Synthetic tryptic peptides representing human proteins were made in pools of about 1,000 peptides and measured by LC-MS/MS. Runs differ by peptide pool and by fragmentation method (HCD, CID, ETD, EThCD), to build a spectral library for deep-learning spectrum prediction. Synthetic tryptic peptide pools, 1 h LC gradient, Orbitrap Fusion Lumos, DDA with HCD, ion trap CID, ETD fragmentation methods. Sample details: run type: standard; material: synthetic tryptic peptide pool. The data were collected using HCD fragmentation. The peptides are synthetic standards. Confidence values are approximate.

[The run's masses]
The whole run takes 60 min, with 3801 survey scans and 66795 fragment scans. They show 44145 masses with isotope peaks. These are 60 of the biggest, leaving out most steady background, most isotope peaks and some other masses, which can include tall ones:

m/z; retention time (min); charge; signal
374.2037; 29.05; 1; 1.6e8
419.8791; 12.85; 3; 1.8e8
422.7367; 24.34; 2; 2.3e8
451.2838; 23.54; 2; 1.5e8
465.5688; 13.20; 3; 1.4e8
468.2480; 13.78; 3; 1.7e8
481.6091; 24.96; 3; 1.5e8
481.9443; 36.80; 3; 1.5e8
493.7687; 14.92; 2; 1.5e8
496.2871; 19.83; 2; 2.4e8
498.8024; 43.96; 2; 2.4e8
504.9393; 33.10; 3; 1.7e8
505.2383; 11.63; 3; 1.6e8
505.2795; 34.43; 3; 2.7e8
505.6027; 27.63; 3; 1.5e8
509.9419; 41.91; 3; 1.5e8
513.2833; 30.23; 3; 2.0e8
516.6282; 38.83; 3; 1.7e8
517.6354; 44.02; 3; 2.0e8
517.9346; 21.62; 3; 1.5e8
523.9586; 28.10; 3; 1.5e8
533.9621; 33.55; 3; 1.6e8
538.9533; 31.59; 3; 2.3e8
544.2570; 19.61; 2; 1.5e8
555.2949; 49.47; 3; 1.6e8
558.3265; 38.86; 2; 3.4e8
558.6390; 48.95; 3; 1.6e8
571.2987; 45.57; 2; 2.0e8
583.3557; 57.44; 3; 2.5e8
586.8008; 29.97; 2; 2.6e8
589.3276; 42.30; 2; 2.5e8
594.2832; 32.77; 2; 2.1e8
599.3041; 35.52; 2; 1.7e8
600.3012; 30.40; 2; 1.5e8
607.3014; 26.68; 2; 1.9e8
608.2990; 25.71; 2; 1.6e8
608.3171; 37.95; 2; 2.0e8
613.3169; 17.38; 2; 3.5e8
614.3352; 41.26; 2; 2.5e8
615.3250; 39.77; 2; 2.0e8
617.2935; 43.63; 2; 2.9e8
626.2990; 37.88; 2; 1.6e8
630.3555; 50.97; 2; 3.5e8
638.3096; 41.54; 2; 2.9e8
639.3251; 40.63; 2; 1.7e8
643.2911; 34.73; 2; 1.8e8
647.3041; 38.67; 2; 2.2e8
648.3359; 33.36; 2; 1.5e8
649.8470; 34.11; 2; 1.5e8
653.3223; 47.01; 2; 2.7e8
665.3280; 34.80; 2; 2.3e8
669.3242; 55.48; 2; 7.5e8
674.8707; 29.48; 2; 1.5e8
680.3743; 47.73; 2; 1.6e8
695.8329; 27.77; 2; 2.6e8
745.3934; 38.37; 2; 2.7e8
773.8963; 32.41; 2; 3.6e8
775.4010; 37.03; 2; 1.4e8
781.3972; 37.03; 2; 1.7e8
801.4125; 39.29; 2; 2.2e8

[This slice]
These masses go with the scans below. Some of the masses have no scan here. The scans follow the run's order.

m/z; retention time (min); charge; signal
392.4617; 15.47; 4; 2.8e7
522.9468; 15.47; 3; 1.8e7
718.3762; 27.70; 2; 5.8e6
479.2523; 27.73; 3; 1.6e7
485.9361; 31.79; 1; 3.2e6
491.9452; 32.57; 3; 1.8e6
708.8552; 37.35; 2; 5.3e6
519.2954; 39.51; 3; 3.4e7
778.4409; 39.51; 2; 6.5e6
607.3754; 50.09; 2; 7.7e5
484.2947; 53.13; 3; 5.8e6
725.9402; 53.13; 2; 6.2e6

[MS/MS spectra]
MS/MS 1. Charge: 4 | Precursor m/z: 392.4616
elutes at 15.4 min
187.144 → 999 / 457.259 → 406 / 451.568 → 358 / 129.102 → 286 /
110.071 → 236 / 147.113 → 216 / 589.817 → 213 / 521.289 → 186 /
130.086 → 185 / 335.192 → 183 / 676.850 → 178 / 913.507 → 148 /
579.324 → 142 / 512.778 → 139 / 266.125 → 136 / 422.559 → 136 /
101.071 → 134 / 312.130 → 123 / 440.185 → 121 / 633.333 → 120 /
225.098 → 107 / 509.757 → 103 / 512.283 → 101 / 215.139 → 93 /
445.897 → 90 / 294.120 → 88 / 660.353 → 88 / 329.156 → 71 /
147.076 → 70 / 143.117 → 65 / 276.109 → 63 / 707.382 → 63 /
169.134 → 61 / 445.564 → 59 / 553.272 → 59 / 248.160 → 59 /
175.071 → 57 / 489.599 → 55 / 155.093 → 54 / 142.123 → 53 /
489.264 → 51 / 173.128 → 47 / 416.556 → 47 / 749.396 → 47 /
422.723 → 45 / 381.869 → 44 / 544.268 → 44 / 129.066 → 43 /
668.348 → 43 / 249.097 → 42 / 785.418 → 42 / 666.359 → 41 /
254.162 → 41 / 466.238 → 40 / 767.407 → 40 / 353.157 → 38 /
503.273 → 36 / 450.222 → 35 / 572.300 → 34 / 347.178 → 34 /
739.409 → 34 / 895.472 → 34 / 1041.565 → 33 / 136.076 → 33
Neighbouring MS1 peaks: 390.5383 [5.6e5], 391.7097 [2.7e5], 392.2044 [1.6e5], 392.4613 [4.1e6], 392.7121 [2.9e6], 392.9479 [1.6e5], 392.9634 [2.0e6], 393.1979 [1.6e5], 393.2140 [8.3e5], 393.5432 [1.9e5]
Putative IDs:
  TLSSHQPRPLDSTK - confident, 99%
Ion assignments: 101.07 -> imm Q; 110.07 -> imm H; 129.10 -> y1-H2O; 130.09 -> y1-NH3; 147.08 -> SS-CO internal; 147.11 -> y1; 175.07 -> SS internal; 187.14 -> a2; 215.14 -> b2; 225.10 -> SH internal; 248.16 -> y2; 254.16 -> PR internal; 266.13 -> HQ internal; 294.12 -> SSH-H2O internal; 312.13 -> SSH internal; 335.19 -> y3; 353.16 -> SHQ internal; 422.56 -> y11 3+; 440.19 -> SSHQ internal; 450.22 -> y4; 451.57 -> y12 3+; 457.26 -> y8 2+; 489.26 -> y13 3+; 489.60 -> y13 3+ 13C; 512.28 -> y9-H2O 2+; 512.78 -> y9-NH3 2+; 521.29 -> y9 2+; 579.32 -> PRPLD internal; 589.82 -> y10 2+; 633.33 -> y11 2+; 660.35 -> y6; 666.36 -> PRPLDS internal; 676.85 -> y12 2+; 913.51 -> y8; 1041.57 -> y9

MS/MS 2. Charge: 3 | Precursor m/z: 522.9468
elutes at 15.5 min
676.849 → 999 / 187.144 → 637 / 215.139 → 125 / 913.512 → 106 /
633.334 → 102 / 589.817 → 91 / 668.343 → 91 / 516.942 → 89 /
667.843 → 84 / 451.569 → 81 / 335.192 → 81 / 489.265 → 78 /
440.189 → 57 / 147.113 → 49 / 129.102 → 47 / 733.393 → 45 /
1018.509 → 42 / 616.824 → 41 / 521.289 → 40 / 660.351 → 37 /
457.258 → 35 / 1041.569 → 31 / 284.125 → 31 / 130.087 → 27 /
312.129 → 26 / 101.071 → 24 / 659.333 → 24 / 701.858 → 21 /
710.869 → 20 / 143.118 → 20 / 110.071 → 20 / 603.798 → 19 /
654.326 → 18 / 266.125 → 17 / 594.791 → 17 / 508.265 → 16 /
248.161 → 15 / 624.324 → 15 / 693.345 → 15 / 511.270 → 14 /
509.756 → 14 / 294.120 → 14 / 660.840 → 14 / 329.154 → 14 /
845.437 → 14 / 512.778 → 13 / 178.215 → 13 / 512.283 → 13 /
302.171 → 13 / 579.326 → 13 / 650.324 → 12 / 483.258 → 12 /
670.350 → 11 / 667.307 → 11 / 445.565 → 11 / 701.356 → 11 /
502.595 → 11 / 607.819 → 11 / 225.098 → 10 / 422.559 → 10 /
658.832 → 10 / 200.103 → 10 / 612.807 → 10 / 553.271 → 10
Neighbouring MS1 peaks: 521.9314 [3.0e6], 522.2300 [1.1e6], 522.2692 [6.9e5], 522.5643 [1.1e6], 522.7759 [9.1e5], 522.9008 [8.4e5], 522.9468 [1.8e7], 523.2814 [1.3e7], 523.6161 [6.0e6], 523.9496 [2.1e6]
Same neutral mass as scan 1, in a different charge state and at about the same time. The peaks in common include that scan's y9, y9 2+, y10 2+, y11 2+, y11 3+, y12 2+, y12 3+ and y13 3+.
Putative IDs:
  TLSSHQPRPLDSTK - confident, 99%
Ion assignments: 101.07 -> imm Q; 110.07 -> imm H; 129.10 -> y1-H2O; 130.09 -> y1-NH3; 147.11 -> y1; 187.14 -> a2; 215.14 -> b2; 225.10 -> SH internal; 248.16 -> y2; 266.13 -> HQ internal; 294.12 -> SSH-H2O internal; 302.17 -> b3; 312.13 -> SSH internal; 335.19 -> y3; 422.56 -> y11 3+; 440.19 -> SSHQ internal; 451.57 -> y12 3+; 457.26 -> y8 2+; 489.27 -> y13 3+; 512.28 -> y9-H2O 2+; 512.78 -> y9-NH3 2+; 516.94 -> prec-H2O 3+; 521.29 -> y9 2+; 579.33 -> PRPLD internal; 589.82 -> y10 2+; 607.82 -> b11-H2O 2+; 616.82 -> b11 2+; 624.32 -> y11-H2O 2+; 633.33 -> y11 2+; 654.33 -> b6; 660.35 -> y6; 667.84 -> y12-H2O 2+; 668.34 -> y12-NH3 2+; 676.85 -> y12 2+; 701.86 -> b13-H2O 2+; 710.87 -> b13 2+; 733.39 -> y13 2+; 913.51 -> y8; 1041.57 -> y9

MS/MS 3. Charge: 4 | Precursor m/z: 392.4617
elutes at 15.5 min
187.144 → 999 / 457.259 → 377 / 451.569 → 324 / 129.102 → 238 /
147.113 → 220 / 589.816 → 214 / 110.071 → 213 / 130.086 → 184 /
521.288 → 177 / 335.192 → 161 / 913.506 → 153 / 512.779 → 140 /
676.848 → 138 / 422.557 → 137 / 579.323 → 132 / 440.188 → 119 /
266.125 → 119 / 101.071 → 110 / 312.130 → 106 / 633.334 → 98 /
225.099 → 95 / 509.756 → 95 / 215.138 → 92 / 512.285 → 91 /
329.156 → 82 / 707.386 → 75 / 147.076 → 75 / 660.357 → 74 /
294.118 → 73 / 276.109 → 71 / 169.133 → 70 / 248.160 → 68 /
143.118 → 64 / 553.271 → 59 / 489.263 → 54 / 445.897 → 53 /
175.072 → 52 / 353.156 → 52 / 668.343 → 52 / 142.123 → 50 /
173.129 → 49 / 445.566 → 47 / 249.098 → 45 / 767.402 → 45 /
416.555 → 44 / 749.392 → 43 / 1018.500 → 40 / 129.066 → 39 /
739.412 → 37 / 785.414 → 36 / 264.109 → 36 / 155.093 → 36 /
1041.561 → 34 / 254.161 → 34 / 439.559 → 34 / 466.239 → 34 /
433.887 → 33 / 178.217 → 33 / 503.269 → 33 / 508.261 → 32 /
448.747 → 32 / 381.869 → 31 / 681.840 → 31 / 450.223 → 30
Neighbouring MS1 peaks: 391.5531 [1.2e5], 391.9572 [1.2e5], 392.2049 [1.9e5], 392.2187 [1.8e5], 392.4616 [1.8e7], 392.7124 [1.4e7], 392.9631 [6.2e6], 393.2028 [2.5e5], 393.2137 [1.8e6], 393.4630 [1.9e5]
The same precursor as scan 1 and at about the same time. The peaks in common include that scan's y9, y9 2+, y10 2+, y11 2+, y11 3+, y12 2+, y12 3+ and y13 3+.
Putative IDs:
  TLSSHQPRPLDSTK - confident, 99%
Ion assignments: 101.07 -> imm Q; 110.07 -> imm H; 129.10 -> y1-H2O; 130.09 -> y1-NH3; 147.08 -> SS-CO internal; 147.11 -> y1; 175.07 -> SS internal; 187.14 -> a2; 215.14 -> b2; 225.10 -> SH internal; 248.16 -> y2; 254.16 -> PR internal; 266.13 -> HQ internal; 294.12 -> SSH-H2O internal; 312.13 -> SSH internal; 335.19 -> y3; 353.16 -> SHQ internal; 422.56 -> y11 3+; 440.19 -> SSHQ internal; 448.75 -> y8-NH3 2+; 450.22 -> y4; 451.57 -> y12 3+; 457.26 -> y8 2+; 489.26 -> y13 3+; 512.29 -> y9-H2O 2+; 512.78 -> y9-NH3 2+; 521.29 -> y9 2+; 579.32 -> PRPLD internal; 589.82 -> y10 2+; 633.33 -> y11 2+; 660.36 -> y6; 668.34 -> y12-NH3 2+; 676.85 -> y12 2+; 913.51 -> y8; 1041.56 -> y9

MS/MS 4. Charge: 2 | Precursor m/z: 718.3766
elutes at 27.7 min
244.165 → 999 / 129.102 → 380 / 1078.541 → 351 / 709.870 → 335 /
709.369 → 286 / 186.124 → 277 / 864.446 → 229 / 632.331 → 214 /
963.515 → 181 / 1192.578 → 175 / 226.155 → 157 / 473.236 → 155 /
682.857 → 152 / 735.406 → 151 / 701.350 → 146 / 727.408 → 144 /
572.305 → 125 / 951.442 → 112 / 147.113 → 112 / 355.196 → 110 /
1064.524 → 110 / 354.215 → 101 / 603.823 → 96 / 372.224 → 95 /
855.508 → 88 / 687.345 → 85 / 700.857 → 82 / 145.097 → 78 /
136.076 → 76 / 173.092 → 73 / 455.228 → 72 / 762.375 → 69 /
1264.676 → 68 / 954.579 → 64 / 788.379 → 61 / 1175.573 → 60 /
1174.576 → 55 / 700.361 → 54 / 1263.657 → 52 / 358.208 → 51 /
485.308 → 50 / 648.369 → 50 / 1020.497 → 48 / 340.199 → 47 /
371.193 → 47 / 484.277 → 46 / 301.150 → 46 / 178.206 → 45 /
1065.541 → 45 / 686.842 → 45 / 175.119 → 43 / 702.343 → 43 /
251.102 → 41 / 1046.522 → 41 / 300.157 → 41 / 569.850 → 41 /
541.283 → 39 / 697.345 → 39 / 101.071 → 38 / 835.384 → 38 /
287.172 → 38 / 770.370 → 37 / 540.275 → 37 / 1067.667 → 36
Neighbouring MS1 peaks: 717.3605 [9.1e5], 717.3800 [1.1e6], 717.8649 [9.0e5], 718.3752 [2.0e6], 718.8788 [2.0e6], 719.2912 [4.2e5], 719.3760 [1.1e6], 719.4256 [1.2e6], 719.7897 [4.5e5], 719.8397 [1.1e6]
Putative IDs:
  ATGKDVESYLQPK - confident, 99%
Ion assignments: 101.07 -> imm Q; 129.10 -> y1-H2O; 136.08 -> imm Y; 145.10 -> a2; 147.11 -> y1; 173.09 -> b2; 186.12 -> GK internal; 226.16 -> y2-H2O; 244.17 -> y2; 251.10 -> SY internal; 287.17 -> TGK internal; 301.15 -> GKD internal; 340.20 -> b4-H2O; 354.22 -> y3-H2O; 355.20 -> y3-NH3; 358.21 -> b4; 372.22 -> y3; 455.23 -> b5-H2O; 473.24 -> b5; 485.31 -> y4; 572.31 -> b6; 603.82 -> y10 2+; 632.33 -> y11 2+; 648.37 -> y5; 682.86 -> y12 2+; 701.35 -> b7; 702.34 -> b7 13C; 709.37 -> prec-H2O 2+; 709.87 -> prec-H2O 2+ 13C; 735.41 -> y6; 770.37 -> b8-H2O; 788.38 -> b8; 864.45 -> y7; 951.44 -> b9; 963.52 -> y8; 1046.52 -> b10-H2O; 1064.52 -> b10; 1065.54 -> b10 13C; 1078.54 -> y9; 1174.58 -> b11-H2O; 1175.57 -> b11-H2O 13C; 1192.58 -> b11; 1263.66 -> y11; 1264.68 -> y11 13C

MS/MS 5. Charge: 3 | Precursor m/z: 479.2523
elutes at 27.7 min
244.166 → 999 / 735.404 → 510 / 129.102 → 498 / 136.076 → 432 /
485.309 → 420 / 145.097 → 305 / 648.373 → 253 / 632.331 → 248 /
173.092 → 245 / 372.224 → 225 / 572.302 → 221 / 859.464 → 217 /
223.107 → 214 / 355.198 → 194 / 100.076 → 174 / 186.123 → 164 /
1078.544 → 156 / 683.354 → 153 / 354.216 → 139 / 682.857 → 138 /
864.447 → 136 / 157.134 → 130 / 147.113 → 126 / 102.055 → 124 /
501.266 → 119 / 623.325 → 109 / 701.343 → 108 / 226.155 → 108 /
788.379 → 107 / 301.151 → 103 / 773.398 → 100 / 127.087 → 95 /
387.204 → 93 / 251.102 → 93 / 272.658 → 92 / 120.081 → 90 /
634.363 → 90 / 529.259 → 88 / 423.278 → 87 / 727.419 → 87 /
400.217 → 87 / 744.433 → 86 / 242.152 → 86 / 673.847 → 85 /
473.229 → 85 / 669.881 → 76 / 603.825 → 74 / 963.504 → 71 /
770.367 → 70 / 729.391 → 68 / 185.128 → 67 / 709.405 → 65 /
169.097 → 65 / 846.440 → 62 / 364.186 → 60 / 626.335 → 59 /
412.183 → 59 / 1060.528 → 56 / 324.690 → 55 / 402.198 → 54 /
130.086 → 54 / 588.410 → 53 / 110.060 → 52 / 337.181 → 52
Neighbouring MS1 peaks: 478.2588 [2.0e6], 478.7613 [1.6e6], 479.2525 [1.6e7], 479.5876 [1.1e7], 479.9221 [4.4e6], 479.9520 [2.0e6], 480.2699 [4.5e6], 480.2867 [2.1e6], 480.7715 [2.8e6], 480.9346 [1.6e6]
Same neutral mass as scan 4, at another charge and at about the same time. Shared peaks include that scan's y4, y5, y6, y7, y9, y10 2+, y11 2+ and y12 2+.
Putative IDs:
  ATGKDVESYLQPK - confident, 99%
Ion assignments: 102.06 -> imm E; 129.10 -> y1-H2O; 130.09 -> y1-NH3; 136.08 -> imm Y; 145.10 -> a2; 147.11 -> y1; 173.09 -> b2; 186.12 -> GK internal; 223.11 -> SY-CO internal; 226.16 -> y2-H2O; 242.15 -> LQ internal; 244.17 -> y2; 251.10 -> SY internal; 301.15 -> GKD internal; 324.69 -> y5 2+; 354.22 -> y3-H2O; 355.20 -> y3-NH3; 364.19 -> SYL internal; 372.22 -> y3; 400.22 -> GKDV internal; 402.20 -> TGKD internal; 485.31 -> y4; 572.30 -> b6; 603.83 -> y10 2+; 623.33 -> y11-H2O 2+; 632.33 -> y11 2+; 648.37 -> y5; 673.85 -> y12-H2O 2+; 682.86 -> y12 2+; 683.35 -> y12 2+ 13C; 701.34 -> b7; 735.40 -> y6; 770.37 -> b8-H2O; 788.38 -> b8; 846.44 -> y7-H2O; 864.45 -> y7; 1060.53 -> y9-H2O; 1078.54 -> y9

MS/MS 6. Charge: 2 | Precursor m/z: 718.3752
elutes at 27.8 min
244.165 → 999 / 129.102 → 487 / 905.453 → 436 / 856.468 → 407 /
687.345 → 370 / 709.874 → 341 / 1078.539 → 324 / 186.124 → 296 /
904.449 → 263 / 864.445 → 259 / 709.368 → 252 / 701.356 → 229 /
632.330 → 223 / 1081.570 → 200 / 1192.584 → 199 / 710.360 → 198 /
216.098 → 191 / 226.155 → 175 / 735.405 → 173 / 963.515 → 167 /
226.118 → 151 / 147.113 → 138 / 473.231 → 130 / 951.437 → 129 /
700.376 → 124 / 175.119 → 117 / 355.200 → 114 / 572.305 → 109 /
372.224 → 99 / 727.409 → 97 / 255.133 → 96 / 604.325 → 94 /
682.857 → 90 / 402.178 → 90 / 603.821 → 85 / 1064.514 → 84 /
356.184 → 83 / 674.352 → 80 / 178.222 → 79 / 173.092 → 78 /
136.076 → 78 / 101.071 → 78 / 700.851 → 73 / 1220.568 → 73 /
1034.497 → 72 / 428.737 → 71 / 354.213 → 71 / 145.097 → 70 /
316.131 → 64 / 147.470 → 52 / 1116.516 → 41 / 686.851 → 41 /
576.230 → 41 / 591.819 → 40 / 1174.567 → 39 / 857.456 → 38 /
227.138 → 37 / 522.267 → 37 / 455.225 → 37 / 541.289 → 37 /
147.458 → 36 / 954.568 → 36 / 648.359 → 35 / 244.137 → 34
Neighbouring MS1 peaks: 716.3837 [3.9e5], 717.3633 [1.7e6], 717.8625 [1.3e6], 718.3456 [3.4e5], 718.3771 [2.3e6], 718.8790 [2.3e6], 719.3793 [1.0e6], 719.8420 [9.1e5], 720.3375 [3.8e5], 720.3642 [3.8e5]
The same neutral mass as scan 5, in a different charge state and at about the same time. Shared peaks include that scan's y2, y3, y6, y7, y9, y10 2+, y11 2+ and y12 2+.
Putative IDs:
  ATGKDVESYLQPK - confident, 99%
Ion assignments: 101.07 -> imm Q; 129.10 -> y1-H2O; 136.08 -> imm Y; 145.10 -> a2; 147.11 -> y1; 173.09 -> b2; 186.12 -> GK internal; 226.12 -> QP internal; 226.16 -> y2-H2O; 227.14 -> y2-NH3; 244.17 -> y2; 354.21 -> y3-H2O; 355.20 -> y3-NH3; 372.22 -> y3; 455.23 -> b5-H2O; 473.23 -> b5; 572.31 -> b6; 603.82 -> y10 2+; 604.33 -> y10 2+ 13C; 632.33 -> y11 2+; 682.86 -> y12 2+; 709.37 -> prec-H2O 2+; 709.87 -> prec-H2O 2+ 13C; 735.41 -> y6; 864.45 -> y7; 951.44 -> b9; 963.52 -> y8; 1064.51 -> b10; 1078.54 -> y9; 1174.57 -> b11-H2O; 1192.58 -> b11

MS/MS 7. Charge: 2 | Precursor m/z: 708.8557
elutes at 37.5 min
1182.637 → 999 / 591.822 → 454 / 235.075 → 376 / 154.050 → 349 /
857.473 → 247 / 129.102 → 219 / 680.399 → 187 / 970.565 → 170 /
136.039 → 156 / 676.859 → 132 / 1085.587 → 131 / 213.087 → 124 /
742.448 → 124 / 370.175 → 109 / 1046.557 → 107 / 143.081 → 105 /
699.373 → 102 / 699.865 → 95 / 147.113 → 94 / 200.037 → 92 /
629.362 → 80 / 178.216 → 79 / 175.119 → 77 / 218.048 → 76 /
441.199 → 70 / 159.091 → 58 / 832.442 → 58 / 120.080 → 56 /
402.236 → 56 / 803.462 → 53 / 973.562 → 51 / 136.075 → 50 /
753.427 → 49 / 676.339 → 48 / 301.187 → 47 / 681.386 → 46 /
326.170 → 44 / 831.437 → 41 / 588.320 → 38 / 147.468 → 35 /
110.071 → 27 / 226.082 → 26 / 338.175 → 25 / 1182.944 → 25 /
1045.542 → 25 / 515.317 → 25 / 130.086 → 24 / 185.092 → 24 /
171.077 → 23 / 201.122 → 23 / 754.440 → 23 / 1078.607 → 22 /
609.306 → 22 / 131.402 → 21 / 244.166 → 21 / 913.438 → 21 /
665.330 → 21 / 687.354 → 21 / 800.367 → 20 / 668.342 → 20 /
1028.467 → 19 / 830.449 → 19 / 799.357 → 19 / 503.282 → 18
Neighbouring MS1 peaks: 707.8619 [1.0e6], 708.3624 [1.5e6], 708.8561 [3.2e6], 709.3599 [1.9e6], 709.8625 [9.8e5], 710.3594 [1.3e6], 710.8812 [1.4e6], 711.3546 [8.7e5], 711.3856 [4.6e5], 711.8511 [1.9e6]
Putative IDs:
  SM[Oxidation]PDIDLNLTGPK - confident, 99%
Ion assignments: 129.10 -> y1-H2O; 130.09 -> y1-NH3; 147.11 -> y1; 171.08 -> b2-CH4SO; 185.09 -> PD-CO internal; 213.09 -> PD internal; 235.08 -> b2; 244.17 -> y2; 301.19 -> y3; 326.17 -> PDI internal; 402.24 -> y4; 441.20 -> PDID internal; 515.32 -> y5; 591.82 -> y11 2+; 629.36 -> y6; 676.86 -> prec-CH4SO 2+; 742.45 -> y7; 857.47 -> y8; 970.57 -> y9; 1085.59 -> y10; 1182.64 -> y11

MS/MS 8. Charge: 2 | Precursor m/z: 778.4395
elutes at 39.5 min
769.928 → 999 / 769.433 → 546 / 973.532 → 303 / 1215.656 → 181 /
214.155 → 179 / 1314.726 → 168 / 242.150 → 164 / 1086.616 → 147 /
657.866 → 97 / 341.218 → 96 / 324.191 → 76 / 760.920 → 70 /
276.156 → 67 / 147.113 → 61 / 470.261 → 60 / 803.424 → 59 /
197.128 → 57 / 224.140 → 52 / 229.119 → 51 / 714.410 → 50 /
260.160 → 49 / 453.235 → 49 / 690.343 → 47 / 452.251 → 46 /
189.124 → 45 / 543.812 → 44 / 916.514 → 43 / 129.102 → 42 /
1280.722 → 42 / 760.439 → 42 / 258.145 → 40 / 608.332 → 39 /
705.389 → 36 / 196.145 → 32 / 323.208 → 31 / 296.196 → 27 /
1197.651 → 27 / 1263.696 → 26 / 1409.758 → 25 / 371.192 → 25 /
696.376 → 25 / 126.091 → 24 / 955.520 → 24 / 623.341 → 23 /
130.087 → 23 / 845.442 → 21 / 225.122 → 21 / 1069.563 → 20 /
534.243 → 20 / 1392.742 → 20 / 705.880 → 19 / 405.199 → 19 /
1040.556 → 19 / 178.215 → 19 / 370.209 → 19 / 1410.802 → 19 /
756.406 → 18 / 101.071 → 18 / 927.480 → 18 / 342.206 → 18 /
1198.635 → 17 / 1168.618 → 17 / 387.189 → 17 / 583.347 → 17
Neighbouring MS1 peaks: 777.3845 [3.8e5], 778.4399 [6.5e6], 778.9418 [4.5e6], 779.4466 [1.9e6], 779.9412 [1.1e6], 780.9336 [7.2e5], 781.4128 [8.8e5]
Putative IDs:
  QLVELGLLREEEK - confident, 99%
Ion assignments: 101.07 -> a1; 129.10 -> y1-H2O; 130.09 -> y1-NH3; 147.11 -> y1; 214.16 -> a2; 224.14 -> b2-H2O; 225.12 -> b2-NH3; 229.12 -> VE internal; 242.15 -> b2; 258.15 -> y2-H2O; 276.16 -> y2; 323.21 -> b3-H2O; 324.19 -> b3-NH3; 341.22 -> b3; 342.21 -> LVE internal; 387.19 -> y3-H2O; 405.20 -> y3; 452.25 -> b4-H2O; 453.24 -> b4-NH3; 470.26 -> b4; 534.24 -> y4; 543.81 -> y9 2+; 583.35 -> b5; 608.33 -> y10 2+; 623.34 -> b6-NH3; 657.87 -> y11 2+; 690.34 -> y5; 696.38 -> b12-H2O 2+; 705.39 -> b12 2+; 705.88 -> b12 2+ 13C; 714.41 -> y12 2+; 769.43 -> prec-H2O 2+; 769.93 -> prec-NH3 2+; 803.42 -> y6; 916.51 -> y7; 955.52 -> y8-H2O; 973.53 -> y8; 1086.62 -> y9; 1197.65 -> y10-H2O; 1198.64 -> y10-NH3; 1215.66 -> y10; 1263.70 -> b11-NH3; 1280.72 -> b11; 1314.73 -> y11; 1392.74 -> b12-NH3; 1409.76 -> b12

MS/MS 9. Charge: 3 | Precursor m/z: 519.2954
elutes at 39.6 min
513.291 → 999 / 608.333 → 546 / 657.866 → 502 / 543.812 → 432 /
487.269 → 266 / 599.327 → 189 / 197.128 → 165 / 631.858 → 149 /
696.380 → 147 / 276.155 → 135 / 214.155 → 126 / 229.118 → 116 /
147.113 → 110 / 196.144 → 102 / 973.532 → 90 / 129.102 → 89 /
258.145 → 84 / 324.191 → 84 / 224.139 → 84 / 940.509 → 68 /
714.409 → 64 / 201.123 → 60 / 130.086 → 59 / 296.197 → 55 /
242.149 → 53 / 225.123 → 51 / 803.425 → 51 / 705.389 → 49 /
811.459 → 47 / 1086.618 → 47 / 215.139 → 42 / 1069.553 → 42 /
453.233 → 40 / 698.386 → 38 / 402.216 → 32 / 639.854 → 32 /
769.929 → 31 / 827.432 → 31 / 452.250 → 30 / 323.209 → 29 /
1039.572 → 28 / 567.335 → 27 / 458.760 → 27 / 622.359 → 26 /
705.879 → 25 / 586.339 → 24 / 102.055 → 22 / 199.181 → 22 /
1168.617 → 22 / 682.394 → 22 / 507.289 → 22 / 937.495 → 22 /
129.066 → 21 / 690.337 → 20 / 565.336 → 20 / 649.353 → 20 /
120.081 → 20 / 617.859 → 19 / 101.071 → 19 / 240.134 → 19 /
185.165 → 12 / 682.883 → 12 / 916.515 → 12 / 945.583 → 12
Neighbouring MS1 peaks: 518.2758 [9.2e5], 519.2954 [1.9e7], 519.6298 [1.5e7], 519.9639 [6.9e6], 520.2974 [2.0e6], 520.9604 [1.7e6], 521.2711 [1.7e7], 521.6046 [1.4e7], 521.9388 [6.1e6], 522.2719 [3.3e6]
Same neutral mass as scan 8, at another charge and at about the same time. The peaks in common include scan 8's y6, y7, y8, y9, y9 2+, y10 2+, y11 2+ and y12 2+.
Putative IDs:
  QLVELGLLREEEK - confident, 99%
Ion assignments: 101.07 -> a1; 102.06 -> imm E; 129.10 -> y1-H2O; 130.09 -> y1-NH3; 147.11 -> y1; 201.12 -> VE-CO internal; 214.16 -> a2; 224.14 -> b2-H2O; 225.12 -> b2-NH3; 229.12 -> VE internal; 242.15 -> b2; 258.15 -> y2-H2O; 276.16 -> y2; 323.21 -> b3-H2O; 324.19 -> b3-NH3; 402.22 -> y6 2+; 452.25 -> b4-H2O; 453.23 -> b4-NH3; 458.76 -> y7 2+; 487.27 -> y8 2+; 513.29 -> prec-H2O 3+; 543.81 -> y9 2+; 565.34 -> b5-H2O; 567.34 -> b10-H2O 2+; 599.33 -> y10-H2O 2+; 608.33 -> y10 2+; 622.36 -> b6-H2O; 631.86 -> b11-H2O 2+; 649.35 -> y11-NH3 2+; 657.87 -> y11 2+; 690.34 -> y5; 696.38 -> b12-H2O 2+; 705.39 -> b12 2+; 705.88 -> b12 2+ 13C; 714.41 -> y12 2+; 803.43 -> y6; 916.52 -> y7; 973.53 -> y8; 1086.62 -> y9

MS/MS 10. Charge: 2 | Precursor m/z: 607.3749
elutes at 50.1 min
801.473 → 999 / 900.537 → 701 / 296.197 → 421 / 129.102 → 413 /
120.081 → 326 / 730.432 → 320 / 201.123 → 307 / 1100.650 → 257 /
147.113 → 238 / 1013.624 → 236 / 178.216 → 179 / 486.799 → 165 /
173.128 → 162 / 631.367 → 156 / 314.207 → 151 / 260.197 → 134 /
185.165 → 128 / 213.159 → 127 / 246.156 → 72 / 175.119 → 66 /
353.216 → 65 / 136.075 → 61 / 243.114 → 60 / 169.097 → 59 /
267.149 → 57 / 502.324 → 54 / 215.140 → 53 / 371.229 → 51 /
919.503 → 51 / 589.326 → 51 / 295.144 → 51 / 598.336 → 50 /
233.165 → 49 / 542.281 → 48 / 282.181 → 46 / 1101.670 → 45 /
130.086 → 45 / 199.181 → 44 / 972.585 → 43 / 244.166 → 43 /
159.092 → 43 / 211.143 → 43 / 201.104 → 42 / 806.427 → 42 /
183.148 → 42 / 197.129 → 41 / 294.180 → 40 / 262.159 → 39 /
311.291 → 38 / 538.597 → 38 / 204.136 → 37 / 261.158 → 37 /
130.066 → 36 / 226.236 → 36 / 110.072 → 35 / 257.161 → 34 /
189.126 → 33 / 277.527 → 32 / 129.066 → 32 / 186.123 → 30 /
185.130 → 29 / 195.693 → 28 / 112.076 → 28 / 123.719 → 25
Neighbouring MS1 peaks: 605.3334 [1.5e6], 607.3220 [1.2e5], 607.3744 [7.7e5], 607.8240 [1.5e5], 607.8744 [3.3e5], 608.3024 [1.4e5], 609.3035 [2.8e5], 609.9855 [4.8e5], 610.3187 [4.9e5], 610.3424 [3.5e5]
Putative IDs:
  LSIVAVELELK - confident, 99%
Ion assignments: 129.10 -> y1-H2O; 130.09 -> y1-NH3; 147.11 -> y1; 173.13 -> a2; 185.17 -> IV-CO internal; 201.12 -> b2; 213.16 -> IV internal; 260.20 -> y2; 296.20 -> b3-H2O; 314.21 -> b3; 371.23 -> y3-H2O; 502.32 -> y4; 631.37 -> y5; 730.43 -> y6; 801.47 -> y7; 900.54 -> y8; 1013.62 -> y9; 1100.65 -> y10; 1101.67 -> y10 13C

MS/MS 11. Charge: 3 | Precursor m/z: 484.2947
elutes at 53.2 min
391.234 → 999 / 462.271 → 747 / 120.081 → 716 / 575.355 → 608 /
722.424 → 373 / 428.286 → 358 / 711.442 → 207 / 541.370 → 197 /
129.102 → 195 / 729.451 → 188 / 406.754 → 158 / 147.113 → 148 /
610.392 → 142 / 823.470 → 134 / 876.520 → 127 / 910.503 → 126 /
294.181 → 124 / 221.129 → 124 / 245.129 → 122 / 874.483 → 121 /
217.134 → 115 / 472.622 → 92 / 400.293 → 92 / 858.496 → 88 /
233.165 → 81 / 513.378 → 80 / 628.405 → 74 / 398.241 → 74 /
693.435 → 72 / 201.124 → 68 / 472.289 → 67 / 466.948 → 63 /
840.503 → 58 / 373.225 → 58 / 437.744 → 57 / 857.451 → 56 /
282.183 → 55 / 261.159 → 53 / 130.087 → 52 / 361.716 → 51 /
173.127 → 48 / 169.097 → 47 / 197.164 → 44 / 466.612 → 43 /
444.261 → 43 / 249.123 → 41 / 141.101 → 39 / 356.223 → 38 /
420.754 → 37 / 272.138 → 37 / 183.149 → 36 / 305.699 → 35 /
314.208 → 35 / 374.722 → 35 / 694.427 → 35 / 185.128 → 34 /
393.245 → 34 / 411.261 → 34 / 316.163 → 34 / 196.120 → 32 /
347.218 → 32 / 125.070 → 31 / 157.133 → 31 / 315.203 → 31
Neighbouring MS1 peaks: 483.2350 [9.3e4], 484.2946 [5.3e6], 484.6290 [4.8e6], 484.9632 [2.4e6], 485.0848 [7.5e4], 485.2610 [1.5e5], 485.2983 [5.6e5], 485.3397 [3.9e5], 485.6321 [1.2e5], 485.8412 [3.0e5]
Putative IDs:
  KVSILSTFLAPFK - confident, 99%
Ion assignments: 120.08 -> imm F; 129.10 -> y1-H2O; 130.09 -> y1-NH3; 141.10 -> AP-CO internal; 147.11 -> y1; 157.13 -> LA-CO internal; 169.10 -> AP internal; 173.13 -> SI-CO internal; 185.13 -> LA internal; 196.12 -> y3 2+; 201.12 -> SI internal; 217.13 -> PF-CO internal; 221.13 -> TF-CO internal; 233.17 -> FL-CO internal; 245.13 -> PF internal; 249.12 -> TF internal; 261.16 -> FL internal; 282.18 -> LAP internal; 294.18 -> y2; 305.70 -> b6-H2O 2+; 314.21 -> SIL internal; 315.20 -> b3; 316.16 -> APF internal; 356.22 -> b7-H2O 2+; 361.72 -> y6 2+; 373.23 -> y3-H2O; 391.23 -> y3; 400.29 -> a4; 411.26 -> b4-NH3; 428.29 -> b4; 444.26 -> y4-H2O; 462.27 -> y4; 513.38 -> a5; 541.37 -> b5; 575.36 -> y5; 610.39 -> b6-H2O; 628.41 -> b6; 711.44 -> b7-H2O; 722.42 -> y6; 729.45 -> b7; 823.47 -> y7; 876.52 -> b8; 910.50 -> y8

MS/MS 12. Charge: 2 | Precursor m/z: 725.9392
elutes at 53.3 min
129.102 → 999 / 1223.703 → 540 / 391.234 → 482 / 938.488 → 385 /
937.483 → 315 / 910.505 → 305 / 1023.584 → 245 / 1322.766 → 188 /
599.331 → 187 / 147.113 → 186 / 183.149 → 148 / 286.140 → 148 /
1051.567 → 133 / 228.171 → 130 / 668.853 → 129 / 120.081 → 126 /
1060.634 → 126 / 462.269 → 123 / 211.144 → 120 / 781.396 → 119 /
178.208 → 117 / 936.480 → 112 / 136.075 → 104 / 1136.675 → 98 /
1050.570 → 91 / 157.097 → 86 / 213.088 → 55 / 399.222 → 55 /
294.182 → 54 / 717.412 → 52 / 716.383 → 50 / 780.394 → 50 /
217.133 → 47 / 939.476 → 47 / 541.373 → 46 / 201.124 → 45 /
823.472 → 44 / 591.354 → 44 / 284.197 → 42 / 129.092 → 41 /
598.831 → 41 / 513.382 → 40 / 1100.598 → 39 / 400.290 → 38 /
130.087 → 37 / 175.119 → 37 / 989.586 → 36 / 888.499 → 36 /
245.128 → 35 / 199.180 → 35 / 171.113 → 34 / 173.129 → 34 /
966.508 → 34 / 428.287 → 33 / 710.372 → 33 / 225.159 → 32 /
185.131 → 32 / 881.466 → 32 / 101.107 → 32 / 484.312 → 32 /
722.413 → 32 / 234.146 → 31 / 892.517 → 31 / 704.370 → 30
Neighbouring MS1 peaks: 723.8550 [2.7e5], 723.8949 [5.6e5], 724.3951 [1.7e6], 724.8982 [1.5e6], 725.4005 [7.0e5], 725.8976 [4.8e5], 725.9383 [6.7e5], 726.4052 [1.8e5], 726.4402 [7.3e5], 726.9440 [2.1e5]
Same neutral mass as scan 11, at another charge and at about the same time. The peaks in common include scan 11's b5, y1, y2, y3, y4, y6, y7 and y8.
Putative IDs:
  KVSILSTFLAPFK - confident, 99%
Ion assignments: 101.11 -> a1; 120.08 -> imm F; 129.10 -> y1-H2O; 130.09 -> y1-NH3; 147.11 -> y1; 173.13 -> SI-CO internal; 185.13 -> LA internal; 201.12 -> SI internal; 211.14 -> b2-NH3; 217.13 -> PF-CO internal; 228.17 -> b2; 245.13 -> PF internal; 294.18 -> y2; 391.23 -> y3; 400.29 -> a4; 428.29 -> b4; 462.27 -> y4; 513.38 -> a5; 541.37 -> b5; 717.41 -> prec-NH3 2+; 722.41 -> y6; 823.47 -> y7; 910.51 -> y8; 1023.58 -> y9; 1060.63 -> b10; 1136.68 -> y10; 1223.70 -> y11; 1322.77 -> y12

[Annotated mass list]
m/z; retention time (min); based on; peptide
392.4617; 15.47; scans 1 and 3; TLSSHQPRPLDSTK
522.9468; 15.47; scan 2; TLSSHQPRPLDSTK
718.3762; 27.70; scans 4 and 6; ATGKDVESYLQPK
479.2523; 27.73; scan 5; ATGKDVESYLQPK
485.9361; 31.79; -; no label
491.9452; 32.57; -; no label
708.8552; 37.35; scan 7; SM[Oxidation]PDIDLNLTGPK
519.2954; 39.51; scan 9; QLVELGLLREEEK
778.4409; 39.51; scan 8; QLVELGLLREEEK
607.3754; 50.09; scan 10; LSIVAVELELK
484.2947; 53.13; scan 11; KVSILSTFLAPFK
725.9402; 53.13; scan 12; KVSILSTFLAPFK